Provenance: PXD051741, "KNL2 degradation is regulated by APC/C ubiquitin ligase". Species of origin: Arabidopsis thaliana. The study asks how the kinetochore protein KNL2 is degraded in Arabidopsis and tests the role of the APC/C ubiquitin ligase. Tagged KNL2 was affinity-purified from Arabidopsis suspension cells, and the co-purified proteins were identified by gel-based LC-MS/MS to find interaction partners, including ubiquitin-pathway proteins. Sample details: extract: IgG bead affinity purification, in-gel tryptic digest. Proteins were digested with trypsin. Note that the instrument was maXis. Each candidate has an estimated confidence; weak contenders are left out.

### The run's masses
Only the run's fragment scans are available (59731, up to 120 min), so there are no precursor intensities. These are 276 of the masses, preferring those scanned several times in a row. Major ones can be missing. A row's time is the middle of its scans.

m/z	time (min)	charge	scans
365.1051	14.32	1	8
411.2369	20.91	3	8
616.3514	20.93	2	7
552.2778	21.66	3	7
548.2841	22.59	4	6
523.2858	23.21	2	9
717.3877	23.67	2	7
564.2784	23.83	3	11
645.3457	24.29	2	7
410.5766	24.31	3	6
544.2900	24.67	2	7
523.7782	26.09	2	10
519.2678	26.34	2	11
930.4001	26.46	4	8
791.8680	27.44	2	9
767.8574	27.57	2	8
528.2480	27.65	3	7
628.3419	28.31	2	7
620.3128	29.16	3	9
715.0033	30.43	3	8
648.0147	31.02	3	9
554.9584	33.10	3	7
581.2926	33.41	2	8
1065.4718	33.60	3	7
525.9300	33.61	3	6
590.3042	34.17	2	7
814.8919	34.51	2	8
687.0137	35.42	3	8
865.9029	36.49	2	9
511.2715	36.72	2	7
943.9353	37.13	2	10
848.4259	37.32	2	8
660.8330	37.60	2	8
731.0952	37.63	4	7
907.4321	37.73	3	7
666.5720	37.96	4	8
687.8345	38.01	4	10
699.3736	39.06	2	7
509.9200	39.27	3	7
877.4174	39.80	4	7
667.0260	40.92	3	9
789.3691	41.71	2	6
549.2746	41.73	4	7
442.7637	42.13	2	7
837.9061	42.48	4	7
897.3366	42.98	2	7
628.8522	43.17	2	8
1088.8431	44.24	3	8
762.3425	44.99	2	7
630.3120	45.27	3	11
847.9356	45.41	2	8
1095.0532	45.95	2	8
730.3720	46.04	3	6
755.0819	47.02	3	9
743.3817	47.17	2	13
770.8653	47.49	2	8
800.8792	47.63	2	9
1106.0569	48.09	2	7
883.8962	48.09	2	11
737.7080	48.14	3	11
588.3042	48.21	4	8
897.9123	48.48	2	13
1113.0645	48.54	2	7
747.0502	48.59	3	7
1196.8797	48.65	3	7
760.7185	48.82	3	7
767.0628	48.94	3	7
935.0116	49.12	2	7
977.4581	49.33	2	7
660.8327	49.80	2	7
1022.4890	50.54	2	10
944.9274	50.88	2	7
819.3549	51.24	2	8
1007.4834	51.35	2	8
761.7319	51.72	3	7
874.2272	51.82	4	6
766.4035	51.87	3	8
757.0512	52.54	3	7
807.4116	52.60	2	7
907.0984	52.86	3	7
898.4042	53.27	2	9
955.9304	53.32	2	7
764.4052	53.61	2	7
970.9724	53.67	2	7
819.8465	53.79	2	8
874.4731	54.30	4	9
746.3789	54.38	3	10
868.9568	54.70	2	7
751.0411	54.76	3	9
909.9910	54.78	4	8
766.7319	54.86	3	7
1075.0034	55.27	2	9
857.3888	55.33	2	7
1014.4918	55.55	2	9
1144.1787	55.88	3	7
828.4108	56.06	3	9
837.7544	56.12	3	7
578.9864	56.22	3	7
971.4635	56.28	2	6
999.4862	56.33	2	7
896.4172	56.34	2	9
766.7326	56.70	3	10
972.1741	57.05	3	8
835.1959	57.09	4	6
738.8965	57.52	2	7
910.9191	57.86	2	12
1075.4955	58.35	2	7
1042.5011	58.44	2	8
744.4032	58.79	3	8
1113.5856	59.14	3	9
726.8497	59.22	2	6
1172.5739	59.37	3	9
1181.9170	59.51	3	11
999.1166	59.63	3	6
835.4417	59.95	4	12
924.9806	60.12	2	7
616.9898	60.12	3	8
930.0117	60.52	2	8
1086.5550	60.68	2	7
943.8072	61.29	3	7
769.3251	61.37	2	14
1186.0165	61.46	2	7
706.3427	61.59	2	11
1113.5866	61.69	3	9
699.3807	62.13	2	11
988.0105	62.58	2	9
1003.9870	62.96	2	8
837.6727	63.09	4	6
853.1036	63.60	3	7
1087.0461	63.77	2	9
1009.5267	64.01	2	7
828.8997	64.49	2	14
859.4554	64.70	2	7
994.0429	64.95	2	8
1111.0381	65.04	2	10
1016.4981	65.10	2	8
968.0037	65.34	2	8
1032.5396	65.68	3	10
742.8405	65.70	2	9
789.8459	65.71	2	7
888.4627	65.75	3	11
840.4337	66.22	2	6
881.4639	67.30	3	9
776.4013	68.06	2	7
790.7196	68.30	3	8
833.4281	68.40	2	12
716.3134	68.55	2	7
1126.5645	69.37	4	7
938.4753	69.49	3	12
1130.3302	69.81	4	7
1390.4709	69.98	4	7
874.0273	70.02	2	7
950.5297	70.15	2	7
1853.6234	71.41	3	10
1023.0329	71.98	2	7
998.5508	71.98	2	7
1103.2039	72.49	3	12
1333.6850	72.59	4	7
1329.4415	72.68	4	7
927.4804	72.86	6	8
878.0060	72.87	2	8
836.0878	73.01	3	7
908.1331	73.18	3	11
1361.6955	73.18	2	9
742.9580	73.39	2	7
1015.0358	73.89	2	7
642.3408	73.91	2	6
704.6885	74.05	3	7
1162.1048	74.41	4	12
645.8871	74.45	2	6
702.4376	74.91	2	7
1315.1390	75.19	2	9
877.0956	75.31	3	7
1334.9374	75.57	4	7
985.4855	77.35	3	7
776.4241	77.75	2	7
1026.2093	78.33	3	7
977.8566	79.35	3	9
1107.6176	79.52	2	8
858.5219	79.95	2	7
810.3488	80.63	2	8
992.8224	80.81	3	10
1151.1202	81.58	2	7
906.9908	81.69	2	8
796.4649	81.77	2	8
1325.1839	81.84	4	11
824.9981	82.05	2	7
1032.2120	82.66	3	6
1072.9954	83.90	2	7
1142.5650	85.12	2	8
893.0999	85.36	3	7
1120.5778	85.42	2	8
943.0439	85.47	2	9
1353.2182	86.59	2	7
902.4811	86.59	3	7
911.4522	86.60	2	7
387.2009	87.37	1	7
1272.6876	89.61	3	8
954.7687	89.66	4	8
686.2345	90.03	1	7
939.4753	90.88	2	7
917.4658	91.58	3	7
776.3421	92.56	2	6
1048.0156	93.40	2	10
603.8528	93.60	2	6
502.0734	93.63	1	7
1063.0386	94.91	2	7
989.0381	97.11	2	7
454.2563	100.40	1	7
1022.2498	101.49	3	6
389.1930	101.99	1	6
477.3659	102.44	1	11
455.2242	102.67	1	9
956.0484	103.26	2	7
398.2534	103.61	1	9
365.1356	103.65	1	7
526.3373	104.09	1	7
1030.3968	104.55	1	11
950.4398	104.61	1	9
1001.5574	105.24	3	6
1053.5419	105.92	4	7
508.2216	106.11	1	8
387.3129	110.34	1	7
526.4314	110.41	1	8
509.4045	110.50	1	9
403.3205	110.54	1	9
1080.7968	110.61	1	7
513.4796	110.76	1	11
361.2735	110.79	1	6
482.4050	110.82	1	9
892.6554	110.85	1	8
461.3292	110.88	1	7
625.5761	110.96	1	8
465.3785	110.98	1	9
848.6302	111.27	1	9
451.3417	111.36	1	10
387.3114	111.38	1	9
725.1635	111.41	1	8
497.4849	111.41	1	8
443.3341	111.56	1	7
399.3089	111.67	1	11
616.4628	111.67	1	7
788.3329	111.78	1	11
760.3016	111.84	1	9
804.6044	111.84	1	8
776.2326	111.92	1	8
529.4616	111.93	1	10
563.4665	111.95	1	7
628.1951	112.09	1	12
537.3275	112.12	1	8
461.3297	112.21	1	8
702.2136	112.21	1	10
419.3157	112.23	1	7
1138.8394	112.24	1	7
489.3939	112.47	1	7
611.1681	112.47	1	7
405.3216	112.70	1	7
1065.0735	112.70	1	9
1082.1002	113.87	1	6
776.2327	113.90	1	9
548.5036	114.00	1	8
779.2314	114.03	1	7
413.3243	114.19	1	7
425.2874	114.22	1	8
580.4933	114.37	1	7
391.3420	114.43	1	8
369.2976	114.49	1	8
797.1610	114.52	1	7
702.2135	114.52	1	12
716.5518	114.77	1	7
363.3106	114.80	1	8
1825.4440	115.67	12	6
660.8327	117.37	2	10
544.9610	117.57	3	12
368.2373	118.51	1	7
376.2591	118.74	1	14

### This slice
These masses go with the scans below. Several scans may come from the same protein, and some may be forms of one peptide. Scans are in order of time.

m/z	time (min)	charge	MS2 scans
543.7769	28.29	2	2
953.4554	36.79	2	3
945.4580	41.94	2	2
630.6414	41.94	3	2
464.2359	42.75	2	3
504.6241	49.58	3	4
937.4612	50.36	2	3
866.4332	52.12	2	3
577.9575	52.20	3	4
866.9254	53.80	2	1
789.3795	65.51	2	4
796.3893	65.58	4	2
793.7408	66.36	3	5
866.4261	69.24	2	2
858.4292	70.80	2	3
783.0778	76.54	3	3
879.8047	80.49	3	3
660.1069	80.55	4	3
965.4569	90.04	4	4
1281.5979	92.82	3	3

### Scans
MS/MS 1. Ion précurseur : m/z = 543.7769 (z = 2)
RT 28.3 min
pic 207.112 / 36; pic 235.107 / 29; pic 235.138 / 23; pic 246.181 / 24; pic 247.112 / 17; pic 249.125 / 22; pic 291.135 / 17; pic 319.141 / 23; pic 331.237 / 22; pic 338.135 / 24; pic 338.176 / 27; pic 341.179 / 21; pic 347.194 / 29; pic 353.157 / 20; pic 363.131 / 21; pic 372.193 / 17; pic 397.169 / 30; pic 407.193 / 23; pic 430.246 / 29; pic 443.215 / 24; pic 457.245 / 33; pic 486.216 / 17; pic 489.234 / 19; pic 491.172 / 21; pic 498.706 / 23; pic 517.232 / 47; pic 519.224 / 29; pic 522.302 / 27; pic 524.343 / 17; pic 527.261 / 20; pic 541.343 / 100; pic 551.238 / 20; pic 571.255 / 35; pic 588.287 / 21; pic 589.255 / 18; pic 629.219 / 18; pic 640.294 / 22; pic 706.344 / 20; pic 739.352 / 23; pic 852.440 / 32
Matched peaks: a2 207.112 | b2 235.107 | y2 246.181 | b4 407.193 | y8 852.440
Likeliest peptide: AYATGTEFVK (confidence 60%)
Protein: Importin N-terminal domain-containing protein (AXX17_At3g08520, A0A178V8H5), if the peptide is right

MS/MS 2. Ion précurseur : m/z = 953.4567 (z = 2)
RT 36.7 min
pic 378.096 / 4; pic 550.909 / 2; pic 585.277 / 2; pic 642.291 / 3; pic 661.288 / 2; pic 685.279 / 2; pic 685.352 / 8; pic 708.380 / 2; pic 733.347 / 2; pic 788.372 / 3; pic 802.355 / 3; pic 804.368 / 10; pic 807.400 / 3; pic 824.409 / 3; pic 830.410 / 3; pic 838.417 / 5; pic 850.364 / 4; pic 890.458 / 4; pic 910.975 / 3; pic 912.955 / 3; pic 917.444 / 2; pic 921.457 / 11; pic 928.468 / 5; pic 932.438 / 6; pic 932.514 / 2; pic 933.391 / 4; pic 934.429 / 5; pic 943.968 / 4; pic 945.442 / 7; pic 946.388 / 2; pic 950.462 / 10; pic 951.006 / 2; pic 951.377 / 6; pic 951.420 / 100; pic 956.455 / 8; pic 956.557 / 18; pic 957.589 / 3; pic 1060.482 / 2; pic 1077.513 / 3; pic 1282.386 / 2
Matched peaks: b3 378.096 | y14^2 838.417 | y7 850.364 | b8 928.468 | y9-NH3 1060.482 | y9 1077.513
Likeliest peptide: DDM(+15.99)KPIIVQNADDIM(+15.99)R (confidence 90%)
Protein: Importin N-terminal domain-containing protein (AXX17_At3g08520, A0A178V8H5)

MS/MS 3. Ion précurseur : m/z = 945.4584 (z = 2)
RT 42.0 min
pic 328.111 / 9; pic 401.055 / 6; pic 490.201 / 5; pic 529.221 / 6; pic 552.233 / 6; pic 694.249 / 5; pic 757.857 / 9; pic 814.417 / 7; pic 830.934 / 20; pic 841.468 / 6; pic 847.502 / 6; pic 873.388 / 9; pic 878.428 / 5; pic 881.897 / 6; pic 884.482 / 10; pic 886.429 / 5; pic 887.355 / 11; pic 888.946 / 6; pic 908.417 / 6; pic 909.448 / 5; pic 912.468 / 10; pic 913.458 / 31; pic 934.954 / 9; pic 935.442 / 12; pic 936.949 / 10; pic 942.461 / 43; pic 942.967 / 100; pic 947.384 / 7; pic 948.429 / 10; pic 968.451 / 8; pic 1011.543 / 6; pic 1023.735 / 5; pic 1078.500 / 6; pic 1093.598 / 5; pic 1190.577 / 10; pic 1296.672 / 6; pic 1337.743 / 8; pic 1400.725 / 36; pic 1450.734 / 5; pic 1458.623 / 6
Matched peaks: b4 490.201 | b8 912.468 | precursor-CH4SO^2 913.458 | precursor-NH3^2 936.949 | y10 1190.577 | y12 1400.725
Likeliest peptide: DDMKPIIVQNADDIM(+15.99)R (confidence 60%)
Protein: Importin N-terminal domain-containing protein (AXX17_At3g08520, A0A178V8H5), if the peptide is right

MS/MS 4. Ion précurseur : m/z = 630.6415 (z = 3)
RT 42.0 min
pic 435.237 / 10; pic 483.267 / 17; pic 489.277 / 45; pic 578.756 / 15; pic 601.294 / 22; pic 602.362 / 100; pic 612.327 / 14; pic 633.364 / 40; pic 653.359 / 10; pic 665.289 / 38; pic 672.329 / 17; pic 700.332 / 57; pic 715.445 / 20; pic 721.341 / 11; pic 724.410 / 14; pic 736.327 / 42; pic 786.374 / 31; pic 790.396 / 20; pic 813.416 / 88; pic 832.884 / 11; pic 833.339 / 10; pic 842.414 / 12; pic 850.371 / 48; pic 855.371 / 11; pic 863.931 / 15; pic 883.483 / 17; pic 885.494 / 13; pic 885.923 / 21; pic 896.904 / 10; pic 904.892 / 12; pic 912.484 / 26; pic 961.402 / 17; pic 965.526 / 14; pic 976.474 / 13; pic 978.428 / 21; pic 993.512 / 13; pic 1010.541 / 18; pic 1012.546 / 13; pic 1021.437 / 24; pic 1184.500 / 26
Matched peaks: y3 435.237 | y5-CH4SO 601.294 | y5 665.289 | y6-CH4SO 672.329 | b6 700.332 | y6 736.327 | y7-CH4SO 786.374 | b7 813.416 | y7-NH3 833.339 | y7 850.371 | b8 912.484 | y8-NH3 961.402 | y8 978.428
Likeliest peptide: DDMKPIIVQNADDIM(+15.99)R (confidence 90%)
Protein: Importin N-terminal domain-containing protein (AXX17_At3g08520, A0A178V8H5)

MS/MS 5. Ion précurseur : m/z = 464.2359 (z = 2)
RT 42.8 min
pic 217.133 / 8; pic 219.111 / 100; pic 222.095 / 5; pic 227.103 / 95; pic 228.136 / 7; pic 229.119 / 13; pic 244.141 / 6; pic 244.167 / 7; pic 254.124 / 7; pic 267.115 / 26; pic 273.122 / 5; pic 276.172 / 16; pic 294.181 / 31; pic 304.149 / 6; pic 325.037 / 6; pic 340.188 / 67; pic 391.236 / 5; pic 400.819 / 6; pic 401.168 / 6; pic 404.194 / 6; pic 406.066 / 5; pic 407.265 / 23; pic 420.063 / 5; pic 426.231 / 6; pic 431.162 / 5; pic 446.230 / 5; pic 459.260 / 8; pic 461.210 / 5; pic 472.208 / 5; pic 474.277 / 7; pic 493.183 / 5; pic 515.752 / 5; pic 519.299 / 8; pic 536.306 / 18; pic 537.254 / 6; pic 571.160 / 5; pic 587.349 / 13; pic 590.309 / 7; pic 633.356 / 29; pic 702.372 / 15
Matched peaks: a2 267.115 | y2-H2O 276.172 | y2 294.181 | int(PEL) 340.188 | y3 407.265 | y4 536.306 | y5 633.356
Likeliest peptide: YMPELFK (confidence 95%)
Protein: Importin N-terminal domain-containing protein (AXX17_At3g08520, A0A178V8H5)

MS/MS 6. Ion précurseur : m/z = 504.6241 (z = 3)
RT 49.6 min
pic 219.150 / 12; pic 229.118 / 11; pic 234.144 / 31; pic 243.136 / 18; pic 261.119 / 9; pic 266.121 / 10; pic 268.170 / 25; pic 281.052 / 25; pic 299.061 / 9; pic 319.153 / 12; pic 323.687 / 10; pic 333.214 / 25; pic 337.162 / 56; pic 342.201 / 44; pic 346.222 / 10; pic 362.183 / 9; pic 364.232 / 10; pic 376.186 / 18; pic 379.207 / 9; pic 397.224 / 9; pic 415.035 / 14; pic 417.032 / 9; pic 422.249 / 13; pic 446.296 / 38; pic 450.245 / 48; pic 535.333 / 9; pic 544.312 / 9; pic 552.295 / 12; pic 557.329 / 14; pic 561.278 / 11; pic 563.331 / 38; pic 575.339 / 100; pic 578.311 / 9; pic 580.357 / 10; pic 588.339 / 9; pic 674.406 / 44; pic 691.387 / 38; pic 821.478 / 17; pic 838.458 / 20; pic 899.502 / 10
Matched peaks: int(VE) 229.118 | y2 234.144 | int(EL) 243.136 | b3-H2O 319.153 | y3 333.214 | b3 337.162 | int(VEL) 342.201 | int(HLL) 364.232 | int(FVE) 376.186 | int(QHL) 379.207 | a4 422.249 | y4 446.296 | b4 450.245 | a5 535.333 | y5-H2O 557.329 | b5 563.331 | y5 575.339 | y6 674.406 | b6 691.387 | y7 821.478 | b7 838.458
Likeliest peptide: AQHLLQFVELVSK (confidence 99%)
Protein: Importin N-terminal domain-containing protein (AXX17_At3g08520, A0A178V8H5)

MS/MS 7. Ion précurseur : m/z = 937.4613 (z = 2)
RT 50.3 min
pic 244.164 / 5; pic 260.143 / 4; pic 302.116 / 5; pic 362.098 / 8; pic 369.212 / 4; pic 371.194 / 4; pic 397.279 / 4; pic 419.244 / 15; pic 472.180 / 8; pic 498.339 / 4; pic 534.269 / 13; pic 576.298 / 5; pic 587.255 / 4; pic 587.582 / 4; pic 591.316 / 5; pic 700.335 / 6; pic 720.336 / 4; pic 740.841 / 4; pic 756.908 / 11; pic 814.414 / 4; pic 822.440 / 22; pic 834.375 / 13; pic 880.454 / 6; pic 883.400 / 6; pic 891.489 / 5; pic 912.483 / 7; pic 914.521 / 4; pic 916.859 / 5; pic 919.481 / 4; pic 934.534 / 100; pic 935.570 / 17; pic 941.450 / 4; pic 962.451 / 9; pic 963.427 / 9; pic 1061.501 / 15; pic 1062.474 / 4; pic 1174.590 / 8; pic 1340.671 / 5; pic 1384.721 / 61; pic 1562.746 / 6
Relative to scan 4, this peptide measures about 15.99 Da lighter. Recurring here: scan 4's b6 and b8. Moved by the same mass: that scan's y3 to 419.244, y6 to 720.336, y7 to 834.375, y8 to 962.451.
Matched peaks: int(MK) 260.143 | b3 362.098 | y3 419.244 | b4-H2O 472.180 | y4 534.269 | b5 587.255 | b6 700.335 | y6 720.336 | y13^2 756.908 | y14^2 822.440 | y7 834.375 | b8 912.483 | y8 962.451 | y9 1061.501 | y10 1174.590 | b12 1340.671 | y12 1384.721
Likeliest peptide: DDMKPIIVQNADDIMR (confidence 99%)
Protein: Importin N-terminal domain-containing protein (AXX17_At3g08520, A0A178V8H5)

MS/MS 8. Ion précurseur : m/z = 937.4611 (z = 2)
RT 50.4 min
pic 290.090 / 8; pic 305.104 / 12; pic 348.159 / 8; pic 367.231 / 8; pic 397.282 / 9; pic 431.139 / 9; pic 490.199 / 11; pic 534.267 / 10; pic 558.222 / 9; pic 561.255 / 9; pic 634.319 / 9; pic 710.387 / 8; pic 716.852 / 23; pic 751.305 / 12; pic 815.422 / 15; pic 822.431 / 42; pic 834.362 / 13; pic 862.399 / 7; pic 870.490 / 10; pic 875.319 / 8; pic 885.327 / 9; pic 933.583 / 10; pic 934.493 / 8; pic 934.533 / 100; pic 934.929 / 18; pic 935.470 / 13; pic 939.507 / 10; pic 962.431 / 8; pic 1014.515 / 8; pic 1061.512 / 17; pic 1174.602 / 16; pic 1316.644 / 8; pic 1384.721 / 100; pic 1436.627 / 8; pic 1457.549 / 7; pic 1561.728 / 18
The same precursor as scan 7 and at about the same time. The peaks in common include scan 7's y4, y7, y8, y9, y10, y12 and y14^2.
Matched peaks: b4 490.199 | y4 534.267 | y14^2 822.431 | y7 834.362 | y8 962.431 | y9 1061.512 | y10 1174.602 | y12 1384.721
Likeliest peptide: DDMKPIIVQNADDIMR (confidence 90%)
Protein: Importin N-terminal domain-containing protein (AXX17_At3g08520, A0A178V8H5)

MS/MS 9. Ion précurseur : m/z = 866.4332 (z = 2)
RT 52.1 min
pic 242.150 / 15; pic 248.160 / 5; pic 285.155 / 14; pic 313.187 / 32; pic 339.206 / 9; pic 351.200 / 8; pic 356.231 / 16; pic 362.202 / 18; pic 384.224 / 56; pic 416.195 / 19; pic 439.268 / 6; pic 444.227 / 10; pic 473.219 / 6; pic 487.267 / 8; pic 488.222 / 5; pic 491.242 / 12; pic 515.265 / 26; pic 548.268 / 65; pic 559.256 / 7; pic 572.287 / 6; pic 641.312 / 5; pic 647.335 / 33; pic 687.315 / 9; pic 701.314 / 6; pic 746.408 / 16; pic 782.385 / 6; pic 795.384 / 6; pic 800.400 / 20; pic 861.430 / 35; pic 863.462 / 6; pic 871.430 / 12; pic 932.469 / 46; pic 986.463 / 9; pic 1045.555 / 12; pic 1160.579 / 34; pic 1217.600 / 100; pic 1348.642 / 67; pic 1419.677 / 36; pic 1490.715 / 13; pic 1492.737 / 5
Matched peaks: b3 242.150 | y2 248.160 | b4 313.187 | a5 356.231 | y3 362.202 | b5 384.224 | a6 487.267 | y4 491.242 | b6 515.265 | y5 548.268 | b7 572.287 | y6 647.335 | b8 687.315 | y7 746.408 | b9-H2O 782.385 | b9 800.400 | y8 861.430 | b10 871.430 | y9 932.469 | b11 986.463 | y10 1045.555 | y11 1160.579 | y12 1217.600 | y13 1348.642 | y14 1419.677 | y15 1490.715
Likeliest peptide: AAVAAMGDLADVVGENTK (confidence 99%)
Protein: Importin N-terminal domain-containing protein (AXX17_At3g08520, A0A178V8H5)

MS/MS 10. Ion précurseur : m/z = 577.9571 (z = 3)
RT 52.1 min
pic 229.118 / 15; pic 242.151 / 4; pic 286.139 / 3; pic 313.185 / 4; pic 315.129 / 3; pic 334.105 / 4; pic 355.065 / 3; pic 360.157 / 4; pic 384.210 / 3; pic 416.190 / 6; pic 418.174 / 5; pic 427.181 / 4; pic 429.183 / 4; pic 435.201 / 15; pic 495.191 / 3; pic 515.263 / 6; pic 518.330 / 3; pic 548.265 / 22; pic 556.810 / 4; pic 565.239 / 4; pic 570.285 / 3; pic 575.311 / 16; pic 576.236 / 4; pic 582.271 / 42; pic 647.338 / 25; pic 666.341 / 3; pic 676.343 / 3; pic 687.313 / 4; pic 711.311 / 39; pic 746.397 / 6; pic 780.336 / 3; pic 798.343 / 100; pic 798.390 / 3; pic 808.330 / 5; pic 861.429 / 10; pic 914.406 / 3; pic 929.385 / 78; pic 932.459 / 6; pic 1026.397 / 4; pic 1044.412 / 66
The same neutral mass as scan 9, at another charge and at about the same time. Shared peaks include scan 9's b4, b6, b8, y5, y6, y7, y8 and y9.
Matched peaks: b3 242.151 | b4 313.185 | b6 515.263 | y5 548.265 | y6 647.338 | b8 687.313 | y7 746.397 | y8 861.429 | y9 932.459
Likeliest peptide: AAVAAMGDLADVVGENTK (confidence 99%)
Protein: Importin N-terminal domain-containing protein (AXX17_At3g08520, A0A178V8H5)

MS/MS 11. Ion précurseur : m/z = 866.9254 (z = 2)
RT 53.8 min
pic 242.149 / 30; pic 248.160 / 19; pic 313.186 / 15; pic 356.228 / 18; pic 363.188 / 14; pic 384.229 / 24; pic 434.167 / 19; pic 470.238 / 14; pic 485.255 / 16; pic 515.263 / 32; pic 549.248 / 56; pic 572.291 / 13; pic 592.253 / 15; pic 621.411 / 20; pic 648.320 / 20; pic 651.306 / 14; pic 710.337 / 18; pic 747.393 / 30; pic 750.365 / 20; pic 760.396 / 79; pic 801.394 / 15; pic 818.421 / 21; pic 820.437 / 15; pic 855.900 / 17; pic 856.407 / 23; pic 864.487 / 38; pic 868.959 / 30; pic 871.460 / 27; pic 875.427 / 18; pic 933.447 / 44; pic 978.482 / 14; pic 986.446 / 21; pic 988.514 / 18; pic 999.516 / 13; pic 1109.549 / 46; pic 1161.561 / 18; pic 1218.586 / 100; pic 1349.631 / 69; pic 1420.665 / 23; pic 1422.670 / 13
Relative to scan 9, the neutral mass is about 0.98 Da heavier. Recurring here: scan 9's b3, b4, b5, b6, b7, b11 and y2. Moved by the same mass: that scan's y3 to 363.188, y5 to 549.248, y6 to 648.320, y7 to 747.393, y9 to 933.447.
Matched peaks: b3 242.149 | y2 248.160 | b4 313.186 | a5 356.228 | y3 363.188 | b5 384.229 | b6 515.263 | y5 549.248 | b7 572.291 | y6 648.320 | y7 747.393 | y9 933.447 | b11 986.446 | y11 1161.561 | y12 1218.586 | y13 1349.631 | y14 1420.665
Likeliest peptide: AAVAAMGDLADVVGEN(+0.98)TK (confidence 98%)
Protein: Importin N-terminal domain-containing protein (AXX17_At3g08520, A0A178V8H5)

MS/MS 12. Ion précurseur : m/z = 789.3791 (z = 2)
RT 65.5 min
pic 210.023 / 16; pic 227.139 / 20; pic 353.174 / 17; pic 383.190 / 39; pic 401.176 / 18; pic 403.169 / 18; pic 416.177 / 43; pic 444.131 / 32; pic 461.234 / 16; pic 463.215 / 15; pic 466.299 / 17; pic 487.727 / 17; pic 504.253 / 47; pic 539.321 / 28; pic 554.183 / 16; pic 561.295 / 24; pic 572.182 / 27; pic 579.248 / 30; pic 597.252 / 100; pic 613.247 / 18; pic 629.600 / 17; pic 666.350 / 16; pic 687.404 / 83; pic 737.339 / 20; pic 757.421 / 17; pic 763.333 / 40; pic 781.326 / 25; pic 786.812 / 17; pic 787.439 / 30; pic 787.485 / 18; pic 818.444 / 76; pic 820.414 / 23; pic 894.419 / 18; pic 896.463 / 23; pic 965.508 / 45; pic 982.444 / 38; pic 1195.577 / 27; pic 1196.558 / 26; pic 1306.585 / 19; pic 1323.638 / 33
Matched peaks: none
Likeliest peptide: no peptide assigned

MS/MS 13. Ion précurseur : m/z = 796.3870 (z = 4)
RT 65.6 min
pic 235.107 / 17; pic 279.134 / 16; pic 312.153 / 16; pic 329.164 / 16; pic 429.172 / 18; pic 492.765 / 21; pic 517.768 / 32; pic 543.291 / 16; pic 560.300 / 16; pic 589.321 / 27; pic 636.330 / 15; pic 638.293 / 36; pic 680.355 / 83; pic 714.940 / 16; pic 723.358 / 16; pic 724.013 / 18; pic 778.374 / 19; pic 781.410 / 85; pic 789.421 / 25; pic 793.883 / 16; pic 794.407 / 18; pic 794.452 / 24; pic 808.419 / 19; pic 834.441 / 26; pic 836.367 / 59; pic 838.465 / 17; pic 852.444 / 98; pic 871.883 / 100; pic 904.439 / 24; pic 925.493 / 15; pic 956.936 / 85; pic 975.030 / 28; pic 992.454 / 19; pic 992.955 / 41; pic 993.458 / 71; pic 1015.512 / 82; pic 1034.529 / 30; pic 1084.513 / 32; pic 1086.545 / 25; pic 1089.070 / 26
Matched peaks: int(AY) 235.107 | b18^3 638.293 | y6 680.355 | y7 781.410 | y8-H2O 834.441 | b15^2 836.367 | y8 852.444 | b16^2 871.883 | b18^2 956.936 | b19^2 992.454 | b19^2 iso1 992.955 | b19^2 iso2 993.458 | y9 1015.512 | b21^2 1084.513 | y10 1086.545
Likeliest peptide: VFGC(+57.02)HSSSVHEEAMLAIGALAYATGTEFVK (confidence 90%)
Protein: Importin N-terminal domain-containing protein (AXX17_At3g08520, A0A178V8H5)

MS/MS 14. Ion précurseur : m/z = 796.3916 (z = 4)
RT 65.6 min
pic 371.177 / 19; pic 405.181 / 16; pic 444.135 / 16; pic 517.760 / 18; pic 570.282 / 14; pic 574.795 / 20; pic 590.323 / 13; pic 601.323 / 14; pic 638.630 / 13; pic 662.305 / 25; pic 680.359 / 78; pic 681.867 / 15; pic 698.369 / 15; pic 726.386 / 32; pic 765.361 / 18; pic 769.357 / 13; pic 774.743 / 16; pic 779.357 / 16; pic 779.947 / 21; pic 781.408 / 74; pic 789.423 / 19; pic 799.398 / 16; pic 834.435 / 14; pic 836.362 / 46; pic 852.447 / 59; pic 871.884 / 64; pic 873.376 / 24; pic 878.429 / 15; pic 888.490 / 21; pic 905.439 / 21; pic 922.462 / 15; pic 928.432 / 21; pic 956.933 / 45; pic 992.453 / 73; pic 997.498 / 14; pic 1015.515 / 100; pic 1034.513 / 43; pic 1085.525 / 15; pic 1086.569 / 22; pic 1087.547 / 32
Same precursor as scan 13 and at about the same time. The peaks in common include scan 13's b15^2, b16^2, b18^2, b19^2, y6, y7, y8 and y9.
Matched peaks: y6 680.359 | y7 781.408 | y8-H2O 834.435 | b15^2 836.362 | y8 852.447 | b16^2 871.884 | b17^2 928.432 | b18^2 956.933 | b19^2 992.453 | y9-H2O 997.498 | y9 1015.515 | y20-NH3^2 1034.513
Likeliest peptide: VFGC(+57.02)HSSSVHEEAMLAIGALAYATGTEFVK (confidence 90%)
Protein: Importin N-terminal domain-containing protein (AXX17_At3g08520, A0A178V8H5)

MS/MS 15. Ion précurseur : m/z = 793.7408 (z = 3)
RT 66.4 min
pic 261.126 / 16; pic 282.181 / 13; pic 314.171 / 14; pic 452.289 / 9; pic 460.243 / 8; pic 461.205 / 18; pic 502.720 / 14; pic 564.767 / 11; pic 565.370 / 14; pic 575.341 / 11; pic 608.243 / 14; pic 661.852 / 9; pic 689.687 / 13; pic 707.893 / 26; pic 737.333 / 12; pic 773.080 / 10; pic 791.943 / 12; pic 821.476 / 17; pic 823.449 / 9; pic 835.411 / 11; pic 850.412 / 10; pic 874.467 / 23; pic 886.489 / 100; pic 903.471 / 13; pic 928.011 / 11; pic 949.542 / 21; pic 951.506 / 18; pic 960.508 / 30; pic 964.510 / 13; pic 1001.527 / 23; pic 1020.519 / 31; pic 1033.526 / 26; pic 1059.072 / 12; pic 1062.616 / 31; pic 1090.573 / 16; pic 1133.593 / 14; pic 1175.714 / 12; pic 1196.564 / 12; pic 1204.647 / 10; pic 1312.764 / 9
Matched peaks: int(LM(+15.99)) 261.126 | b3 314.171 | b4 461.205 | y5 575.341 | b5 608.243 | y7 821.476 | y15^2 886.489 | y8 949.542 | y17-CH4SO^2 1001.527 | y17^2 1033.526 | y9 1062.616 | y10 1175.714 | y11 1312.764
Likeliest peptide: AELM(+15.99)M(+15.99)PYAQHLLQFVELVSK (confidence 90%)
Protein: Importin N-terminal domain-containing protein (AXX17_At3g08520, A0A178V8H5)

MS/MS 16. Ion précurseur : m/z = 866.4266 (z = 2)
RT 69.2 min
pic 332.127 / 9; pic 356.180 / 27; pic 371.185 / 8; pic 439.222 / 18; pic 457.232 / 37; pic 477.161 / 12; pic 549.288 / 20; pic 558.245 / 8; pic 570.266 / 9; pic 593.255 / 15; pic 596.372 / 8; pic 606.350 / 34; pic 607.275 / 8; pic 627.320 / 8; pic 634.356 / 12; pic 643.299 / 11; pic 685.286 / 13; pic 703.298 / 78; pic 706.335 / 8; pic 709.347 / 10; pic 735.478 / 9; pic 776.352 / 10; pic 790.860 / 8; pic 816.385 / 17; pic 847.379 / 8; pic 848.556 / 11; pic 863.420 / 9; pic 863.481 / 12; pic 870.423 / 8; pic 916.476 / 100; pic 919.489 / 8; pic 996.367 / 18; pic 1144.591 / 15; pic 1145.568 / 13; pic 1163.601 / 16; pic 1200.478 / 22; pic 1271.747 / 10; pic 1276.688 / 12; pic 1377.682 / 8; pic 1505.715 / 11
Matched peaks: b3 356.180 | b4-H2O 439.222 | b4 457.232 | b5-H2O 570.266 | y5 593.255 | b6-H2O 685.286 | b6 703.298 | y6 706.335 | b7 816.385 | y8 916.476 | y10 1144.591 | y13 1505.715
Likeliest peptide: (+42.01)-LAETMDLPIISTDDR (confidence 90%)
Protein: Importin N-terminal domain-containing protein (AXX17_At3g08520, A0A178V8H5)

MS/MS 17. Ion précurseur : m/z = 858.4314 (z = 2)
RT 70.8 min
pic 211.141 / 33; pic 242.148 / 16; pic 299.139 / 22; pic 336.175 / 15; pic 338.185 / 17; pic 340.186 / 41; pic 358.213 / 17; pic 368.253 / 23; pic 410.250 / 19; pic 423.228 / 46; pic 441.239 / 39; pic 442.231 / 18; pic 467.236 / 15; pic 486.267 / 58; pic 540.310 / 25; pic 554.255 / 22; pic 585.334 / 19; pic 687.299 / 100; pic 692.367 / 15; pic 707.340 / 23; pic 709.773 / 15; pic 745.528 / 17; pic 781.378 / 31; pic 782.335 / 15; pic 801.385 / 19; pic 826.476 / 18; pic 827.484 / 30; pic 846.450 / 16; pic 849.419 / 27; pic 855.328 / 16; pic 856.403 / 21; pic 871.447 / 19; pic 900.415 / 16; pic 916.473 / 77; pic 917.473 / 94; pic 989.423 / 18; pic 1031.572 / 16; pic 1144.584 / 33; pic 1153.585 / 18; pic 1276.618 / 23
Matched peaks: b2 211.141 | b3 340.186 | b4-H2O 423.228 | b4 441.239 | b6 687.299 | precursor-H2O^2 849.419 | y8 916.473 | y10 1144.584
Likeliest peptide: (+26.02)-LAETMDLPIISTDDR (confidence 40%)
Protein: Importin N-terminal domain-containing protein (AXX17_At3g08520, A0A178V8H5), if the peptide is right

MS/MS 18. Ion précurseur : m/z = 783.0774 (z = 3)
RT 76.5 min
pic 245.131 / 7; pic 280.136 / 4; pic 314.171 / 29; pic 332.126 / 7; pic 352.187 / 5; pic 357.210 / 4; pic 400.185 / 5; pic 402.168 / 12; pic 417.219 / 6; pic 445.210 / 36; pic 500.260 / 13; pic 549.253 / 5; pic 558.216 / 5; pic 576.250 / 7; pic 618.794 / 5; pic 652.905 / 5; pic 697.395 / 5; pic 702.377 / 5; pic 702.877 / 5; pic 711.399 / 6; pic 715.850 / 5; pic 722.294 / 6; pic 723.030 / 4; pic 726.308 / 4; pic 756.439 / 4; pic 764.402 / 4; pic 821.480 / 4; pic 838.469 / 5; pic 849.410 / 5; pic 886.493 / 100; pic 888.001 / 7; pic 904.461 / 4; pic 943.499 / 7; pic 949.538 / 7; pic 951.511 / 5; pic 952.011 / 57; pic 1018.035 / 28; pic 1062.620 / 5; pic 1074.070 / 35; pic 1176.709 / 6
Compared with scan 15, the neutral mass is about 31.99 Da lighter. Shared peaks include that scan's b3, y7, y8, y9 and y15^2. Shifted by that mass: that scan's b5 to 576.250.
Matched peaks: int(LM) 245.131 | b3 314.171 | a4 417.219 | b4 445.210 | b5 576.250 | y13^2 756.439 | y7 821.480 | y15^2 886.493 | y16-NH3^2 943.499 | y8 949.538 | y16^2 952.011 | y9 1062.620 | y18^2 1074.070
Likeliest peptide: AELMMPYAQHLLQFVELVSK (confidence 90%)
Protein: Importin N-terminal domain-containing protein (AXX17_At3g08520, A0A178V8H5)

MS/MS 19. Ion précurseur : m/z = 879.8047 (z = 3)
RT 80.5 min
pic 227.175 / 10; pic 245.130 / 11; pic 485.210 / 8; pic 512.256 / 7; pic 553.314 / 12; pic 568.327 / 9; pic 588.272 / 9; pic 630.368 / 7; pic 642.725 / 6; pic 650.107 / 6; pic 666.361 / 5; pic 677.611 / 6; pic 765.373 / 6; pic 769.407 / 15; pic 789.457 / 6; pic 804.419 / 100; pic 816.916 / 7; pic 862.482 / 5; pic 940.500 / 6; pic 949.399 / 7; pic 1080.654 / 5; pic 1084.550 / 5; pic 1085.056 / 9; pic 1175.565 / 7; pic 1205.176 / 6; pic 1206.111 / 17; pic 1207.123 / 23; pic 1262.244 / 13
Matched peaks: b2 227.175 | y5 553.314 | y21^3 804.419 | b10 1175.565 | y21^2 1206.111
Likeliest peptide: ILPFC(+57.02)DQIMGLLIQNLQSGALHR (confidence 60%)
Protein: Importin N-terminal domain-containing protein (AXX17_At3g08520, A0A178V8H5), if the peptide is right

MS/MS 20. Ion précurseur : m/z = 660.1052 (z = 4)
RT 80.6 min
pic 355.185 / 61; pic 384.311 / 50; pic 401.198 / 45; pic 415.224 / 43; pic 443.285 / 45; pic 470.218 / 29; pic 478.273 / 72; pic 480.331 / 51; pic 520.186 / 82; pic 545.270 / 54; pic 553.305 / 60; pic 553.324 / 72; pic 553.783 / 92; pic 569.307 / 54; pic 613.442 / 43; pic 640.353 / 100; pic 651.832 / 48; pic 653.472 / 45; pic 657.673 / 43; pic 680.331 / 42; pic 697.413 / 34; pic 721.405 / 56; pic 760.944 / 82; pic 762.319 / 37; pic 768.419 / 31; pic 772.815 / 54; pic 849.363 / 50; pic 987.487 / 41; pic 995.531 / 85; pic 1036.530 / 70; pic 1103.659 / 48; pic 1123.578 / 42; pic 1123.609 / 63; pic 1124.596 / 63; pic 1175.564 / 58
Matched peaks: int(PFC(+57.02)D) 520.186 | y10-H2O^2 553.305 | y5 553.324 | y10-NH3^2 553.783 | y6 640.353 | y7 768.419 | b8 987.487 | y9 995.531 | y10 1123.609 | b10 1175.564
Likeliest peptide: ILPFC(+57.02)DQIMGLLIQNLQSGALHR (confidence 90%)
Protein: Importin N-terminal domain-containing protein (AXX17_At3g08520, A0A178V8H5)

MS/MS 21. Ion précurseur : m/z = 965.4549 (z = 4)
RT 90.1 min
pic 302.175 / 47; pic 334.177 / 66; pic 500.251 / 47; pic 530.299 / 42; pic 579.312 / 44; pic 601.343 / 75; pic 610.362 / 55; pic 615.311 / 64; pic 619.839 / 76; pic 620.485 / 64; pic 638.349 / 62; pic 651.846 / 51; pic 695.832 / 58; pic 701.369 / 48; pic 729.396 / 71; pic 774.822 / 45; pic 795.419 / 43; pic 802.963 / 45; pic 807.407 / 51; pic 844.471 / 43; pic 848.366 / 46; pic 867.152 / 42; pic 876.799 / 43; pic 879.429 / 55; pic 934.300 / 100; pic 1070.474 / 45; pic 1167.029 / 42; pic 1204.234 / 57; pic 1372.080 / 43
Matched peaks: b3 334.177 | y4 530.299 | b6 601.343 | b7 729.396 | y7 879.429
Likeliest peptide: YVAPAVQIMQGAAQVC(+57.02)AQMDTLDEELM(+15.99)DYANQLR (confidence 30%) or YVAPAVQIMQGAAQVC(+57.02)AQM(+15.99)DTLDEELMDYANQLR (confidence 15%) or YVAPAVQIM(+15.99)QGAAQVC(+57.02)AQMDTLDEELMDYANQLR (confidence 15%)
Protein: Importin N-terminal domain-containing protein (AXX17_At3g08520, A0A178V8H5), if the peptide is right

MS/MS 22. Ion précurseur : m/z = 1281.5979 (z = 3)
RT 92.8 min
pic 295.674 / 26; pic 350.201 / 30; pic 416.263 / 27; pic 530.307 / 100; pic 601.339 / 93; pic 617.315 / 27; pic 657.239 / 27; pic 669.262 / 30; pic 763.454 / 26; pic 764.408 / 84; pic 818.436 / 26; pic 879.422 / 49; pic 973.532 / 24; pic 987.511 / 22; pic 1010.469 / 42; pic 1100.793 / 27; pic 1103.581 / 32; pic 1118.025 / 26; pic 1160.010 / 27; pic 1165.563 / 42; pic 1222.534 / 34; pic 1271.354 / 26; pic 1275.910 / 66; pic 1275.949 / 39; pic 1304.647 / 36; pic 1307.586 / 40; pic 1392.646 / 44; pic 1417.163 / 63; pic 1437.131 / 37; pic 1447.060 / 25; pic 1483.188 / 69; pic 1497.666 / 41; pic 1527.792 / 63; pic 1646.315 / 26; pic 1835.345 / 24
Matched peaks: y3 416.263 | y4 530.307 | b6 601.339 | y6 764.408 | y7 879.422 | b9 973.532 | y8 1010.469 | precursor-NH3^3 1275.910 | y22^2 1307.586 | b15 1527.792
Likeliest peptide: YVAPAVQIMQGAAQVC(+57.02)AQMDTLDEELMDYANQLR (confidence 90%)
Protein: Importin N-terminal domain-containing protein (AXX17_At3g08520, A0A178V8H5)

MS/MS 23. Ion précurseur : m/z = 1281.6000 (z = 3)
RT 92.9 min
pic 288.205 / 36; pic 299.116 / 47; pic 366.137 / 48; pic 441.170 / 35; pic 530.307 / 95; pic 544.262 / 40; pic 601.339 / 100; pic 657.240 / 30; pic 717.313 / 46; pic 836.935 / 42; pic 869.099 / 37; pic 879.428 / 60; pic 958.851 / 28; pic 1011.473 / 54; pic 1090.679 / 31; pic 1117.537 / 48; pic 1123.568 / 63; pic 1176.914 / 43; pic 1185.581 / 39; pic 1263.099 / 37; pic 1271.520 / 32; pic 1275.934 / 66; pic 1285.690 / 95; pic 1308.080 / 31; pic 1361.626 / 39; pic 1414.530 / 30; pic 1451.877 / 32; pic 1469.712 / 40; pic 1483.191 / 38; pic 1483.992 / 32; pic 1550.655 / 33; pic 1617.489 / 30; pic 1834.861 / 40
Matched peaks: y2 288.205 | y4 530.307 | b6 601.339 | y9 1123.568 | precursor-NH3^3 1275.934
Likeliest peptide: YVAPAVQIMQGAAQVC(+57.02)AQMDTLDEELMDYANQLR (confidence 60%)
Protein: Importin N-terminal domain-containing protein (AXX17_At3g08520, A0A178V8H5), if the peptide is right

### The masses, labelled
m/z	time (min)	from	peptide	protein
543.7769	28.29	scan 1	AYATGTEFVK (uncertain)	Importin N-terminal domain-containing protein (A0A178V8H5), if the peptide is right
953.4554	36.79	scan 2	DDM(+15.99)KPIIVQNADDIM(+15.99)R	Importin N-terminal domain-containing protein (A0A178V8H5)
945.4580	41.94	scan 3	DDMKPIIVQNADDIM(+15.99)R (uncertain)	Importin N-terminal domain-containing protein (A0A178V8H5), if the peptide is right
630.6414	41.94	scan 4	DDMKPIIVQNADDIM(+15.99)R	Importin N-terminal domain-containing protein (A0A178V8H5)
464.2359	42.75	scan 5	YMPELFK	Importin N-terminal domain-containing protein (A0A178V8H5)
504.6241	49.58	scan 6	AQHLLQFVELVSK	Importin N-terminal domain-containing protein (A0A178V8H5)
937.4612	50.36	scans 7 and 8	DDMKPIIVQNADDIMR	Importin N-terminal domain-containing protein (A0A178V8H5)
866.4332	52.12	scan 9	AAVAAMGDLADVVGENTK	Importin N-terminal domain-containing protein (A0A178V8H5)
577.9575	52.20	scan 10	AAVAAMGDLADVVGENTK	Importin N-terminal domain-containing protein (A0A178V8H5)
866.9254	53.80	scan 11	AAVAAMGDLADVVGEN(+0.98)TK	Importin N-terminal domain-containing protein (A0A178V8H5)
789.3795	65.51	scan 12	not assigned	-
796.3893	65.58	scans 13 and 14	VFGC(+57.02)HSSSVHEEAMLAIGALAYATGTEFVK	Importin N-terminal domain-containing protein (A0A178V8H5)
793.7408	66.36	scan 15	AELM(+15.99)M(+15.99)PYAQHLLQFVELVSK	Importin N-terminal domain-containing protein (A0A178V8H5)
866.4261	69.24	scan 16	(+42.01)-LAETMDLPIISTDDR	Importin N-terminal domain-containing protein (A0A178V8H5)
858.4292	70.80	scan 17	(+26.02)-LAETMDLPIISTDDR (only a guess)	Importin N-terminal domain-containing protein (A0A178V8H5), if the peptide is right
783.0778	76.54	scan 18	AELMMPYAQHLLQFVELVSK	Importin N-terminal domain-containing protein (A0A178V8H5)
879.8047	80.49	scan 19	ILPFC(+57.02)DQIMGLLIQNLQSGALHR (uncertain)	Importin N-terminal domain-containing protein (A0A178V8H5), if the peptide is right
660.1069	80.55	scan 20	ILPFC(+57.02)DQIMGLLIQNLQSGALHR	Importin N-terminal domain-containing protein (A0A178V8H5)
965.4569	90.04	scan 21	YVAPAVQIMQGAAQVC(+57.02)AQMDTLDEELM(+15.99)DYANQLR (only a guess)	Importin N-terminal domain-containing protein (A0A178V8H5), if the peptide is right
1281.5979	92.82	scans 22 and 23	YVAPAVQIMQGAAQVC(+57.02)AQMDTLDEELMDYANQLR	Importin N-terminal domain-containing protein (A0A178V8H5)

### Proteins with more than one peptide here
- Scans 2, 4, 5, 6, 7, 8, 9, 10, 11, 13, 14, 15, 16, 18, 20 and 22: 9 peptides of Importin N-terminal domain-containing protein (AXX17_At3g08520, A0A178V8H5). These scans cover residues 558-572, 597-612, 617-653, 686-708, 732-765, 784-803 and 814-831 of its 871 residues. Scans 1, 3, 17, 19, 21 and 23 may belong here too.